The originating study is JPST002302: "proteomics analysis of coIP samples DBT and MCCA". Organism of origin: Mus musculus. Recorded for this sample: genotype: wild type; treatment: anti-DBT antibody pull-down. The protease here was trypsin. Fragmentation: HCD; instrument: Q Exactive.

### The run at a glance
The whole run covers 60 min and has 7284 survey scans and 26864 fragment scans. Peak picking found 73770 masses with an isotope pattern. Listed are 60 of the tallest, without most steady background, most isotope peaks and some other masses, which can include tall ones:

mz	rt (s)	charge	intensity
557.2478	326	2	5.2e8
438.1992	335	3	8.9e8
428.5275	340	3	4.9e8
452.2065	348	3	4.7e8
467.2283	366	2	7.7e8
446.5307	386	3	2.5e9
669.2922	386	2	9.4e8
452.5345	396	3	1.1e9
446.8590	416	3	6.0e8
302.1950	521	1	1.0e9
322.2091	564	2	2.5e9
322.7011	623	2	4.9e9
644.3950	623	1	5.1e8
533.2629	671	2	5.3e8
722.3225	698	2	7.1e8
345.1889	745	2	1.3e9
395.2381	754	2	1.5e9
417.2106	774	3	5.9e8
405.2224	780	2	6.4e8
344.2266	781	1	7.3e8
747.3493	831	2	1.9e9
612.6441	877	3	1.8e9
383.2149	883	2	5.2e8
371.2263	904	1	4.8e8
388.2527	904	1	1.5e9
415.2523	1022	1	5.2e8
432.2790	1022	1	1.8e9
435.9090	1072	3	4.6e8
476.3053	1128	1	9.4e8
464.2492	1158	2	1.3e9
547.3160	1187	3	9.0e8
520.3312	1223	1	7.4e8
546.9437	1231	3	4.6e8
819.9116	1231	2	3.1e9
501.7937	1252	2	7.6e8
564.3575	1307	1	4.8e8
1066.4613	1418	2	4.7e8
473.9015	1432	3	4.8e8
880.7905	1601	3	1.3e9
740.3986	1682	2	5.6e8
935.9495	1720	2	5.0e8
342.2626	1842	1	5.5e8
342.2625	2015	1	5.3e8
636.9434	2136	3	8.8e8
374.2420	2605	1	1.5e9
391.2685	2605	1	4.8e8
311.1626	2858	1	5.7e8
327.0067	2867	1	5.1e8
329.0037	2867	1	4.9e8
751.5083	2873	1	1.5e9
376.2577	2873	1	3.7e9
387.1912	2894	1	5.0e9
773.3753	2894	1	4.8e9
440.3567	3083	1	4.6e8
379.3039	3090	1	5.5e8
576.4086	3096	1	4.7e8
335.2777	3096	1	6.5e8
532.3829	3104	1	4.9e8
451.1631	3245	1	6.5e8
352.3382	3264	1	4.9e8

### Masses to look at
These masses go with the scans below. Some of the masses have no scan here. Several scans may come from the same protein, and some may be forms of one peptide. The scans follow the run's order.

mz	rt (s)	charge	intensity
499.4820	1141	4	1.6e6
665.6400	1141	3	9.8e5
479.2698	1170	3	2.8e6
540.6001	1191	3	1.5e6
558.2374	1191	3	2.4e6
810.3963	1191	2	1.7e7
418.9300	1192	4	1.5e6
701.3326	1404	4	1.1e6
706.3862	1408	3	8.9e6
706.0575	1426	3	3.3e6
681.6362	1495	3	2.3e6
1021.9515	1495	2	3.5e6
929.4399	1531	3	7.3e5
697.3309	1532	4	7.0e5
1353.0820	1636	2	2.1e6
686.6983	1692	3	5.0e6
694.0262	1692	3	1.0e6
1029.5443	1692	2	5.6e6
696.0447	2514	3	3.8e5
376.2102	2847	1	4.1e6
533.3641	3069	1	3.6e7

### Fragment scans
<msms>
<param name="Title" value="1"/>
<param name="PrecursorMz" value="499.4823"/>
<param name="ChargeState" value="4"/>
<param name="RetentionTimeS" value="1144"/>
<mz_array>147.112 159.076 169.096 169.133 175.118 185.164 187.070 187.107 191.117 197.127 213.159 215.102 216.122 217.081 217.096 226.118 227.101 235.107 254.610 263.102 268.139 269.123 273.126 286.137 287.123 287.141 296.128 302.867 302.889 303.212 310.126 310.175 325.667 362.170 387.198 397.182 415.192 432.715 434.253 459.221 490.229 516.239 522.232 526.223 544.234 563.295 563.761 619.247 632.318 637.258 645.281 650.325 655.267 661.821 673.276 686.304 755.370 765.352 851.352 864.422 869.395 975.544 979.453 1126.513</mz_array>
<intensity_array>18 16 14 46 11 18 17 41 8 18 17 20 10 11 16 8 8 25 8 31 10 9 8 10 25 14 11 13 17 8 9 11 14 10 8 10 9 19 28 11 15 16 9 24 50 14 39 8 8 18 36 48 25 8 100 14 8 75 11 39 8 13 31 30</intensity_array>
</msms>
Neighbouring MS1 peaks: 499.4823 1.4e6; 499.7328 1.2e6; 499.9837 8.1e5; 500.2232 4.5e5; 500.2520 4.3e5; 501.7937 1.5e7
Matched peaks: 147.11 y1 | 303.21 y2 | 434.25 y3 | 563.30 y4 | 650.33 y5 | 325.67 y5²⁺ | 765.35 y6 | 864.42 y7 | 432.72 y7²⁺ | 979.45 y8 | 490.23 y8²⁺ | 1126.51 y9 | 563.76 y9²⁺ | 661.82 y11²⁺ | 415.19 b3 | 544.23 b4 | 673.28 b5 | 869.40 b7 | 632.32 y5-H2O | 268.14 b2-H2O | 269.12 b2-NH3 | 397.18 b3-H2O | 526.22 b4-H2O | 655.27 b5-H2O | 387.20 a3 | 516.24 a4 | 645.28 a5 | 169.13 PV-CO internal | 187.11 DV-CO internal | 197.13 PV internal | 215.10 DV internal | 217.08 SE internal | 227.10 EP internal | 235.11 FD-CO internal | 263.10 FD internal | 362.17 VFD internal | 459.22 PVFD internal
Call: EREEEPVFDVDSEMRK
How sure: firm
Alternatives: none close
From: Titin (Ttn, A2ASS6)

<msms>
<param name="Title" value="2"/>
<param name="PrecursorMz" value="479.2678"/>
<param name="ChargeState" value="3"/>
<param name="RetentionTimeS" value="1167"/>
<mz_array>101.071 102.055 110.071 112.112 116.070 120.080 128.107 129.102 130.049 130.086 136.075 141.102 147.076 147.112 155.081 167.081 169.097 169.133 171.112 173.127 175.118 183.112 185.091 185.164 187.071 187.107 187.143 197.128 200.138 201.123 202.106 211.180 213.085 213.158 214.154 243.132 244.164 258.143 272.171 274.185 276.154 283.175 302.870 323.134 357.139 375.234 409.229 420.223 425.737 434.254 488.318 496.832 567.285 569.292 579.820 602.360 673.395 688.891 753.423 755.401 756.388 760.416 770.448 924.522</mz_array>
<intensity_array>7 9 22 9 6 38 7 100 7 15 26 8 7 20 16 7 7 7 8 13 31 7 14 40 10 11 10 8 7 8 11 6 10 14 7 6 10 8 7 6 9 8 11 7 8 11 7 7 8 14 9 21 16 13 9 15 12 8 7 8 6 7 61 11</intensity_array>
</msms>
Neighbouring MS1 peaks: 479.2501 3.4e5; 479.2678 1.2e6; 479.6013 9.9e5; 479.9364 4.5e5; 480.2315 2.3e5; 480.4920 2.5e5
Matched peaks: 175.12 y1 | 274.19 y2 | 375.23 y3 | 488.32 y4 | 602.36 y5 | 673.40 y6 | 770.45 y7 | 434.25 y8²⁺ | 924.52 y9 | 213.16 b2 | 569.29 b6 | 753.42 y7-NH3 | 425.74 y8-NH3²⁺ | 185.16 a2 | 357.14 DSPG internal | 420.22 PGPPA internal
Call: VLDSPGPPANITVR
How sure: firm
Alternatives: none close
From: Titin (Ttn, A2ASS6)

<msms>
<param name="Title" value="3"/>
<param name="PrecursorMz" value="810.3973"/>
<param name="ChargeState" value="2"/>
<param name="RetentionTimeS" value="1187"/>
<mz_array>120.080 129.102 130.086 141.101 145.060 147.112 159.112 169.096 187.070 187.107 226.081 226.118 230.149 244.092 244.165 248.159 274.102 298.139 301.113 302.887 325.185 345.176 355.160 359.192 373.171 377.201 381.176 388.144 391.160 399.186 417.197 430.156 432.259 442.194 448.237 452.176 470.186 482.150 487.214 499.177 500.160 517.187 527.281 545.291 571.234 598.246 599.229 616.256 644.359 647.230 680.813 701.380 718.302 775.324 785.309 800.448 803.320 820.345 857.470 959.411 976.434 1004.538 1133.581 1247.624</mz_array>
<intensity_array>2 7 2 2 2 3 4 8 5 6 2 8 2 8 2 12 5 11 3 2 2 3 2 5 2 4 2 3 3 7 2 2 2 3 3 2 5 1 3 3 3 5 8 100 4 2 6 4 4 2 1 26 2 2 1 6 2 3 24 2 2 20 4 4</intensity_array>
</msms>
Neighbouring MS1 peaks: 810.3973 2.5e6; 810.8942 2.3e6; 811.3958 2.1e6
Matched peaks: 147.11 y1 | 248.16 y2 | 377.20 y3 | 448.24 y4 | 545.29 y5 | 644.36 y6 | 701.38 y7 | 800.45 y8 | 857.47 y9 | 1004.54 y10 | 1133.58 y11 | 1247.62 y12 | 187.11 b2 | 373.17 b4 | 487.21 b5 | 616.26 b6 | 820.35 b8 | 976.43 b10 | 129.10 y1-H2O | 130.09 y1-NH3 | 230.15 y2-H2O | 359.19 y3-H2O | 527.28 y5-H2O | 169.10 b2-H2O | 226.12 b3-H2O | 355.16 b4-H2O | 470.19 b5-NH3 | 598.25 b6-H2O | 599.23 b6-NH3 | 803.32 b8-NH3 | 959.41 b10-NH3 | 159.11 a2 | 345.18 a4 | 145.06 SG internal | 187.07 GE internal | 226.08 EN-H2O internal | 244.09 EN internal | 274.10 SGE internal | 298.14 PAE internal | 301.11 GEN internal | 325.19 GVPA internal | 388.14 SGEN internal | 391.16 NEF internal | 399.19 PAET internal | 430.16 GENE internal | 120.08 F immonium
Call: VSGENEFGVGVPAETK
How sure: firm
Alternatives: none close
From: Titin (Ttn, A2ASS6)

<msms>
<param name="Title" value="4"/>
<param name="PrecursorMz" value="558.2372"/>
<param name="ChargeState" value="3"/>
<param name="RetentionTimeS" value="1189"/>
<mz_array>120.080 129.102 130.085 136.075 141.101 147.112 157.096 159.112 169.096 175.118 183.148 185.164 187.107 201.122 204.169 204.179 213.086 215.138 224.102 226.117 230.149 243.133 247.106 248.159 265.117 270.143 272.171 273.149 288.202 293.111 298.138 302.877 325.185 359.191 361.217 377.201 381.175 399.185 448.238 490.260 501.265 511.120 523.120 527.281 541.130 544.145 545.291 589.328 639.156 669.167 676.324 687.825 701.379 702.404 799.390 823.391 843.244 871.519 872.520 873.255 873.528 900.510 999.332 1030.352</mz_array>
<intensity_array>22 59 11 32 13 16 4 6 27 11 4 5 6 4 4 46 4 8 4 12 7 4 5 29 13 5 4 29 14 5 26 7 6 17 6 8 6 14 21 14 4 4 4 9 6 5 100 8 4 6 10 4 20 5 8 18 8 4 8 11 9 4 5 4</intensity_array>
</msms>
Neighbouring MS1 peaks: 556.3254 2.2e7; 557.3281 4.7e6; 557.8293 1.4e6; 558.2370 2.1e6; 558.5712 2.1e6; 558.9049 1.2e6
Against scan 3, the neutral mass is about 52.91 Da heavier. The peaks in common include scan 3's b2, y1, y2, y3, y4, y5 and y7. Shifted by that mass: that scan's b6 to 669.17, b8 to 873.26.
Matched peaks: 147.11 y1 | 248.16 y2 | 377.20 y3 | 448.24 y4 | 545.29 y5 | 273.15 y5²⁺ | 701.38 y7 | 187.11 b2 | 669.17 b6 | 873.26 b8 | 129.10 y1-H2O | 130.09 y1-NH3 | 230.15 y2-H2O | 359.19 y3-H2O | 527.28 y5-H2O | 169.10 b2-H2O | 226.12 b3-H2O | 159.11 a2 | 157.10 GV internal | 298.14 PAE internal | 325.19 GVPA internal | 399.19 PAET internal | 120.08 F immonium
Call: VSGENEFGVGVPAETK with an iron(III) ion in place of three protons (+52.911 Da); the site is not settled
How sure: good
Alternatives: none close
From: Titin (Ttn, A2ASS6)

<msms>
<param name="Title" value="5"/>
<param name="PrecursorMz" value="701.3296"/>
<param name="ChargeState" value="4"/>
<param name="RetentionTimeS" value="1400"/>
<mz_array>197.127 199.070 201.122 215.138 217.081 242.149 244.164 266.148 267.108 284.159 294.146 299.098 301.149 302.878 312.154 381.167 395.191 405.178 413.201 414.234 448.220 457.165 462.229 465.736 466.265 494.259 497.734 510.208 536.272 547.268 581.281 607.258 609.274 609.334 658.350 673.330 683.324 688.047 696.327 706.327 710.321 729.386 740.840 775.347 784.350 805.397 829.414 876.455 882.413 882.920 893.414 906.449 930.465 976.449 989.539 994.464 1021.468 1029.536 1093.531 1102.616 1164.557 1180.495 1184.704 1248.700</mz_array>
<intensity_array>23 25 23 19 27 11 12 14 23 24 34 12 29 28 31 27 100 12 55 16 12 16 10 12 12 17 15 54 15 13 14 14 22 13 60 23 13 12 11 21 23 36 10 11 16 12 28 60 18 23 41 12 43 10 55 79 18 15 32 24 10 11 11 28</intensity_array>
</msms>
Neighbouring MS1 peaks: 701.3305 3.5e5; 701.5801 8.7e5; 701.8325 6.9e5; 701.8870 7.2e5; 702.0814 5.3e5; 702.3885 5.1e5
Matched peaks: 294.15 y2 | 536.27 y4 | 673.33 y5 | 893.41 y7 | 994.46 y8 | 497.73 y8²⁺ | 1093.53 y9 | 547.27 y9²⁺ | 1164.56 y10 | 683.32 y13²⁺ | 740.84 y14²⁺ | 784.35 y15²⁺ | 882.41 y17²⁺ | 217.08 b2 | 405.18 y3-H2O | 609.33 y5-CH4SO | 829.41 y7-CH4SO | 930.47 y8-CH4SO | 976.45 y8-H2O | 465.74 y8-CH4SO²⁺ | 1029.54 y9-CH4SO | 775.35 y15-H2O²⁺ | 199.07 b2-H2O | 312.15 b3-H2O | 413.20 b4-H2O | 1021.47 b9-H2O | 710.32 b13-H2O²⁺ | 266.15 PVS-H2O internal | 284.16 PVS internal | 381.17 GWH internal | 510.21 GWHE internal | 882.92 y17²⁺+i
Call: ESITVGWHEPVSN(deam)GGSAVTGYHLEM(ox)K
How sure: good
Alternatives: none close
From: Titin (Ttn, A2ASS6)

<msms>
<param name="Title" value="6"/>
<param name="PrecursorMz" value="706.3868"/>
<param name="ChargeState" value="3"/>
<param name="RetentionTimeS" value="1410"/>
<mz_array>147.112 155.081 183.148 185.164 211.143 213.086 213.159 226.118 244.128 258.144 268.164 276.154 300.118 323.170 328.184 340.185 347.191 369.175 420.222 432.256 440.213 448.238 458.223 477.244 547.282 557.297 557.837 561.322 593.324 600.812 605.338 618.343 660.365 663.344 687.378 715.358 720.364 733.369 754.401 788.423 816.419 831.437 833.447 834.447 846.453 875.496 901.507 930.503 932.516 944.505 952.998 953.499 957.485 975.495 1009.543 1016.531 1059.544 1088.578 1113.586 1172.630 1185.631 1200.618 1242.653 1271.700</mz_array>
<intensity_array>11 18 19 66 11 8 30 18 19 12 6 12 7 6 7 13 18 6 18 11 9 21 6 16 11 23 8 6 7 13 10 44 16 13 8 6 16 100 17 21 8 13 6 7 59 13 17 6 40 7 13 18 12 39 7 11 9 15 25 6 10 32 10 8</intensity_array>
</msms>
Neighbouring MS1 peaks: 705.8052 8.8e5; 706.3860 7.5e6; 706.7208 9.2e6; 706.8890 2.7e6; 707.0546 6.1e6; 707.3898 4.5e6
Matched peaks: 147.11 y1 | 276.15 y2 | 347.19 y3 | 448.24 y4 | 561.32 y5 | 618.34 y6 | 733.37 y7 | 846.45 y8 | 975.50 y9 | 1088.58 y10 | 1185.63 y11 | 593.32 y11²⁺ | 1242.65 y12 | 754.40 y15²⁺ | 831.44 y17²⁺ | 953.00 y19²⁺ | 1009.54 y20²⁺ | 213.16 b2 | 328.18 b3 | 875.50 b9 | 932.52 b10 | 1271.70 b13 | 258.14 y2-H2O | 715.36 y7-H2O | 957.49 y9-H2O | 268.16 b5-H2O²⁺ | 185.16 a2 | 155.08 PG internal | 183.15 PL-CO internal | 211.14 PL internal | 226.12 PAG internal | 244.13 DK internal | 323.17 GPPA internal | 340.19 PLE internal | 420.22 PGPPA internal | 477.24 PGPPAG internal | 953.50 y19²⁺+i
Call: VLDKPGPPAGPLEIN(deam)GLTAEK
How sure: firm
Alternatives: none close
From: Titin (Ttn, A2ASS6)

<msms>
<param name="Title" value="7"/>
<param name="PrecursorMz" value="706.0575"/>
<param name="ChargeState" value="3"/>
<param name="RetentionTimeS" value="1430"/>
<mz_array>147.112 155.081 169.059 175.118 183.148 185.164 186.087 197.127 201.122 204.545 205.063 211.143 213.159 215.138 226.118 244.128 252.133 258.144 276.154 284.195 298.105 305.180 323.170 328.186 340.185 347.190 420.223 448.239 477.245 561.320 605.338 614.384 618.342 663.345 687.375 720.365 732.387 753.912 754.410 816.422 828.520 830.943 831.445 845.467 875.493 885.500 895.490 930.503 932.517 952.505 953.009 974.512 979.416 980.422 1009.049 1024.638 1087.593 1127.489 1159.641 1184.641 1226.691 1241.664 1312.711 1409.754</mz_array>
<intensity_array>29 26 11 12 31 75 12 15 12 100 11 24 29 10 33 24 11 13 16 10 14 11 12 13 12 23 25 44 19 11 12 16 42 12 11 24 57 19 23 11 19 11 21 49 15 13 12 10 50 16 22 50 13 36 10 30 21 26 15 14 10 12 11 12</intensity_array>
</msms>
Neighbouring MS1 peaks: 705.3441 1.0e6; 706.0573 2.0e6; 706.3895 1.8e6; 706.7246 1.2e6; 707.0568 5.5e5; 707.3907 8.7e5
Compared with scan 6, this peptide measures about 0.99 Da lighter. The peaks in common include scan 6's b9, b10, y1, y2, y3, y4, y5 and y6. Shifted by that mass: scan 6's y7 to 732.39, y8 to 845.47, y9 to 974.51, y10 to 1087.59, y11 to 1184.64.
Matched peaks: 147.11 y1 | 276.15 y2 | 347.19 y3 | 448.24 y4 | 561.32 y5 | 618.34 y6 | 732.39 y7 | 845.47 y8 | 974.51 y9 | 1087.59 y10 | 1184.64 y11 | 1241.66 y12 | 1312.71 y13 | 1409.75 y14 | 753.91 y15²⁺ | 830.94 y17²⁺ | 952.51 y19²⁺ | 1009.05 y20²⁺ | 213.16 b2 | 328.19 b3 | 875.49 b9 | 932.52 b10 | 258.14 y2-H2O | 185.16 a2 | 155.08 PG internal | 183.15 PL-CO internal | 197.13 LT-H2O internal | 211.14 PL internal | 215.14 LT internal | 226.12 PAG internal | 244.13 DK internal | 252.13 PGP internal | 323.17 GPPA internal | 340.19 PLE internal | 420.22 PGPPA internal | 477.25 PGPPAG internal | 754.41 y15²⁺+i | 831.45 y17²⁺+i | 953.01 y19²⁺+i
Call: VLDKPGPPAGPLEINGLTAEK
How sure: firm
Alternatives: none close
From: Titin (Ttn, A2ASS6)
Further peaks fit a co-eluting peptide: GQSDPVTIGPLTVK, 2+, precursor 706.39. Ions: 186.09 b2 | 614.38 y6 | 828.52 y8 | 1024.64 y10 | 1226.69 y12

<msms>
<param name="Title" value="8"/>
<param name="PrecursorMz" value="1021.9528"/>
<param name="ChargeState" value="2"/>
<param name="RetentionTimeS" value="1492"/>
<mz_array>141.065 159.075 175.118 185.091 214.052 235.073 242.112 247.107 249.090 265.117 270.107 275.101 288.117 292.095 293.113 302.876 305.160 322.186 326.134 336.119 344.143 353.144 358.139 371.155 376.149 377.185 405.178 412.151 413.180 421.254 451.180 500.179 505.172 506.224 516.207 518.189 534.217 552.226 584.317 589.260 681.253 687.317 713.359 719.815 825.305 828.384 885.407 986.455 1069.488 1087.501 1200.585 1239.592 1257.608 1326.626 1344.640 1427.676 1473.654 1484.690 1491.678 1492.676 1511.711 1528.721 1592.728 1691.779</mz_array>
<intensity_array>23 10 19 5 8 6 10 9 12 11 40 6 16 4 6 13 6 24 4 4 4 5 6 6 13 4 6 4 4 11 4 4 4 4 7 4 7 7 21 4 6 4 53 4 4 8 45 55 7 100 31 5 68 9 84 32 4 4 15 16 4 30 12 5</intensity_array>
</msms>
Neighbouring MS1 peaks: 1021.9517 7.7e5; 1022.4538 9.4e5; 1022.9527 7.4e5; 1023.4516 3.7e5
Matched peaks: 175.12 y1 | 322.19 y2 | 421.25 y3 | 584.32 y4 | 713.36 y5 | 828.38 y6 | 885.41 y7 | 986.46 y8 | 1087.50 y9 | 1200.59 y10 | 1257.61 y11 | 1344.64 y12 | 1491.68 y13 | 1592.73 y14 | 159.08 b2 | 288.12 b3 | 451.18 b4 | 552.23 b5 | 305.16 y2-NH3 | 1069.49 y9-H2O | 1239.59 y11-H2O | 1326.63 y12-H2O | 1427.68 y13-CH4SO | 1473.65 y13-H2O | 1528.72 y14-CH4SO | 1691.78 y15-CH4SO | 141.07 b2-H2O | 270.11 b3-H2O | 534.22 b5-H2O | 681.25 b6-H2O | 825.31 b8-H2O | 235.07 M(ox)S internal | 247.11 YT-H2O internal | 249.09 TM(ox) internal | 265.12 YT internal | 275.10 EY-H2O internal | 292.10 M(ox)SG internal | 293.11 EY internal | 336.12 TM(ox)S internal | 405.18 M(ox)SGL internal | 412.15 YTM(ox) internal | 1492.68 y13+i
Call: GTEYTM(ox)SGLTTGDEYVFR
How sure: firm
Alternatives: none close
From: Titin (Ttn, A2ASS6)

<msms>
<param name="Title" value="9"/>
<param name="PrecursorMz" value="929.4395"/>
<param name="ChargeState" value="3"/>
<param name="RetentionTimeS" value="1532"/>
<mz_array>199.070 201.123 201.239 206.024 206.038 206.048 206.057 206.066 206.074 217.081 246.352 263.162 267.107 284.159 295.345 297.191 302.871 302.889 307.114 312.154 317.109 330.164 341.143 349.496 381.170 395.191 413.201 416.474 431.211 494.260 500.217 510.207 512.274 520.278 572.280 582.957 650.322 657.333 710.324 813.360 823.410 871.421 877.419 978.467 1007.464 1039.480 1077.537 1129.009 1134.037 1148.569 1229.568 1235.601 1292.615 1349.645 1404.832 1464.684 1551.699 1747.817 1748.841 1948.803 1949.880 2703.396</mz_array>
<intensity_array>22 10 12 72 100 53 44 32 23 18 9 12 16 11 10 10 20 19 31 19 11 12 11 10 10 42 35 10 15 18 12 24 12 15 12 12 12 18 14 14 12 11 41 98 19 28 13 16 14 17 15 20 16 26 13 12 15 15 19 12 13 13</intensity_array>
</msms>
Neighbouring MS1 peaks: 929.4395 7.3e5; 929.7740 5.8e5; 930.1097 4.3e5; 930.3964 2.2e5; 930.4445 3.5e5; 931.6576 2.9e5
Relative to scan 5, this peptide measures about 15.99 Da lighter. Recurring here: that scan's b2. Shifted by that mass: that scan's y4 to 520.28, y5 to 657.33, y7 to 877.42, y8 to 978.47, y9 to 1077.54.
Matched peaks: 520.28 y4 | 657.33 y5 | 877.42 y7 | 978.47 y8 | 1077.54 y9 | 1148.57 y10 | 1292.62 y12 | 1349.65 y13 | 1464.68 y14 | 1747.82 y17 | 1007.46 y19²⁺ | 1129.01 y21²⁺ | 217.08 b2 | 330.16 b3 | 431.21 b4 | 1039.48 b9 | 1235.60 b11 | 1551.70 b15 | 199.07 b2-H2O | 312.15 b3-H2O | 413.20 b4-H2O | 512.27 b5-H2O | 710.32 b13-H2O²⁺ | 1949.88 b20-NH3 | 201.12 SI internal | 267.11 HE internal | 284.16 PVS internal | 317.11 SN(deam)GG internal | 510.21 GWHE internal
Call: ESITVGWHEPVSN(deam)GGSAVTGYHLEMK
How sure: firm
Alternatives: none close
From: Titin (Ttn, A2ASS6)

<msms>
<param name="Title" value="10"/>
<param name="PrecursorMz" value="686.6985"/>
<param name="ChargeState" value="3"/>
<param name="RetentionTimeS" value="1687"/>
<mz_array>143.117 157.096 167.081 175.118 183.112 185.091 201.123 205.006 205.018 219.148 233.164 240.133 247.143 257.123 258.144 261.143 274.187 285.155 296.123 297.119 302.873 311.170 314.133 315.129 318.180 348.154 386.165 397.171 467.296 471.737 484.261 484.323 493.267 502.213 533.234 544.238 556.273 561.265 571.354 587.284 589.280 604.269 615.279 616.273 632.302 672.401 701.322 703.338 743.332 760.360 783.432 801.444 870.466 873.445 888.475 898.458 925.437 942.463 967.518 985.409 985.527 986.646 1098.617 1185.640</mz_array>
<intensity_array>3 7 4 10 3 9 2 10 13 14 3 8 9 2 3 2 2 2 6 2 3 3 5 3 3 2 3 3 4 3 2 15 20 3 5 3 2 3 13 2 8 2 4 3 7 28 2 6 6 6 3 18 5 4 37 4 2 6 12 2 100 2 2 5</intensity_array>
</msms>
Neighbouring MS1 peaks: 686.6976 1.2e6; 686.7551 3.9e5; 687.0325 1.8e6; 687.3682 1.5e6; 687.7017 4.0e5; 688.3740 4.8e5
Matched peaks: 175.12 y1 | 274.19 y2 | 484.32 y4 | 571.35 y5 | 672.40 y6 | 801.44 y7 | 888.48 y8 | 985.53 y9 | 493.27 y9²⁺ | 1098.62 y10 | 1185.64 y11 | 247.14 b2 | 318.18 b3 | 561.27 b5 | 632.30 b6 | 703.34 b7 | 760.36 b8 | 873.45 b9 | 467.30 y4-NH3 | 783.43 y7-H2O | 870.47 y8-H2O | 967.52 y9-H2O | 484.26 y9-H2O²⁺ | 544.24 b5-NH3 | 615.28 b6-NH3 | 743.33 b8-NH3 | 942.46 b10-H2O | 219.15 a2 | 157.10 PS-CO internal | 167.08 PS-H2O internal | 183.11 LS-H2O internal | 185.09 PS internal | 201.12 LS internal | 240.13 GLS-H2O internal | 257.12 NAA internal | 258.14 GLS internal | 296.12 PSE-H2O internal | 297.12 AEN-H2O internal | 314.13 PSE internal | 315.13 AEN internal | 348.15 FAE internal | 386.17 AENA internal | 502.21 PSETS internal
Call: VFAENAAGLSLPSETSPLVR
How sure: firm
Alternatives: none close
From: Titin (Ttn, A2ASS6)

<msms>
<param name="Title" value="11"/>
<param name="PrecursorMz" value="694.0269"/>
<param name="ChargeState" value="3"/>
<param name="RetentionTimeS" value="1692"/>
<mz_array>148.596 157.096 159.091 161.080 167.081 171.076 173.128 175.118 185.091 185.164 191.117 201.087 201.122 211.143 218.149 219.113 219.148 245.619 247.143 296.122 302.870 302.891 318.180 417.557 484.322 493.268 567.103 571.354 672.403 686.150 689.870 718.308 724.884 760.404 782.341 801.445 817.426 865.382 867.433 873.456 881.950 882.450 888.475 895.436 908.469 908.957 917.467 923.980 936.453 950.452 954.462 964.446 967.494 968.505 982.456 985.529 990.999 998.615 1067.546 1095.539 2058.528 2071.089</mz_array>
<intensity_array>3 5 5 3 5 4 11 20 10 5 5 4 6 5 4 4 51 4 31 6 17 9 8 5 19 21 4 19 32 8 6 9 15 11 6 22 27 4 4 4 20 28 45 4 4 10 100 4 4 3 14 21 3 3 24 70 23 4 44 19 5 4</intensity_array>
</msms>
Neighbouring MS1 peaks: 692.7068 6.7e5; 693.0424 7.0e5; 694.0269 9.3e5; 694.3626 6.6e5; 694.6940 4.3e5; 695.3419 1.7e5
Matched peaks: no ion series assigned
Call: no reliable match

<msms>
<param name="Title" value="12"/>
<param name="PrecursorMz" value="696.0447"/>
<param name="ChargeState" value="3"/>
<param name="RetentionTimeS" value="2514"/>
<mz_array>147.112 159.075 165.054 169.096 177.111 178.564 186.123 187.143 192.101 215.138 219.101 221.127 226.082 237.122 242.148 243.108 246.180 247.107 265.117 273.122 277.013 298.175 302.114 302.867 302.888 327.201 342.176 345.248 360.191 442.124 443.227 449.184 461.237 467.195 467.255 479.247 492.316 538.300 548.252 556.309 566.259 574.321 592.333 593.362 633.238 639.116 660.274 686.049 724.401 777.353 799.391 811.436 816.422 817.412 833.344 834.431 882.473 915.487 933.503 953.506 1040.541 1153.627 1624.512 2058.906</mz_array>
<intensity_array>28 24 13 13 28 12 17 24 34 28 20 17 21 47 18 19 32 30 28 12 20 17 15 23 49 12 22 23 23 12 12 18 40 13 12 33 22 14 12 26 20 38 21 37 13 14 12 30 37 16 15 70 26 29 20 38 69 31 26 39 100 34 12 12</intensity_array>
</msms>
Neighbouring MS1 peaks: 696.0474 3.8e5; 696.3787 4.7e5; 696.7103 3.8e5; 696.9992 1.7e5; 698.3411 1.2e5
Matched peaks: 147.11 y1 | 246.18 y2 | 345.25 y3 | 492.32 y4 | 593.36 y5 | 724.40 y6 | 811.44 y7 | 882.47 y8 | 953.51 y9 | 1040.54 y10 | 1153.63 y11 | 265.12 b2 | 479.25 b4 | 592.33 b5 | 834.43 b7 | 933.50 b8 | 247.11 b2-H2O | 360.19 b3-H2O | 461.24 b4-H2O | 574.32 b5-H2O | 816.42 b7-H2O | 817.41 b7-NH3 | 915.49 b8-H2O | 237.12 a2 | 159.08 SA internal | 187.14 TL-CO internal | 215.14 TL internal | 242.15 IQ internal | 243.11 QN internal | 327.20 NVL internal | 342.18 QNV internal | 467.20 SMTF internal
Call: YTLTIQNVLSAASMTFVVK
How sure: firm
Alternatives: none close
From: Titin (Ttn, A2ASS6)

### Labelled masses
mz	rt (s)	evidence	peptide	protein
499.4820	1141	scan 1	EREEEPVFDVDSEMRK	Ttn
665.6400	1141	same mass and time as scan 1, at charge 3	EREEEPVFDVDSEMRK	Ttn
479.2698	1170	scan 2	VLDSPGPPANITVR	Ttn
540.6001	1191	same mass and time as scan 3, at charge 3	VSGENEFGVGVPAETK	Ttn
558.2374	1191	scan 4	VSGENEFGVGVPAETK with an iron(III) ion in place of three protons (+52.911 Da); the site is not settled	Ttn
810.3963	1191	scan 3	VSGENEFGVGVPAETK	Ttn
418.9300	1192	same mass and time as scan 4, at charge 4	VSGENEFGVGVPAETK with an iron(III) ion in place of three protons (+52.911 Da) (unlocalised)	Ttn
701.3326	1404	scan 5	ESITVGWHEPVSN(deam)GGSAVTGYHLEM(ox)K	Ttn
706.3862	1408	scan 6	VLDKPGPPAGPLEIN(deam)GLTAEK	Ttn
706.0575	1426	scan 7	VLDKPGPPAGPLEINGLTAEK	Ttn
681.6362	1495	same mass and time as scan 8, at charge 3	GTEYTM(ox)SGLTTGDEYVFR	Ttn
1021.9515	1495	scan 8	GTEYTM(ox)SGLTTGDEYVFR	Ttn
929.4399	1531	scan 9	ESITVGWHEPVSN(deam)GGSAVTGYHLEMK	Ttn
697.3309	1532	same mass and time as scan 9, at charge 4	ESITVGWHEPVSN(deam)GGSAVTGYHLEMK	Ttn
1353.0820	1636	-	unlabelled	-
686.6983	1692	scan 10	VFAENAAGLSLPSETSPLVR	Ttn
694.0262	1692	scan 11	unlabelled	-
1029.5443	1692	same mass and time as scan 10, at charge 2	VFAENAAGLSLPSETSPLVR	Ttn
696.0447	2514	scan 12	YTLTIQNVLSAASMTFVVK	Ttn
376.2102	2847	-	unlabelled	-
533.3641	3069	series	likely an ethoxylated polymer, in a series with steps of C2H4O	-

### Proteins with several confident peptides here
- Scans 1, 2, 3, 4, 5, 6, 7, 8, 9, 10 and 12: 8 peptides of Titin (Ttn, A2ASS6). These scans cover residues 27668-27688, 27846-27865, 27928-27945, 27968-27983, 28044-28076, 28140-28155 and 28473-28498 of its 35213 residues.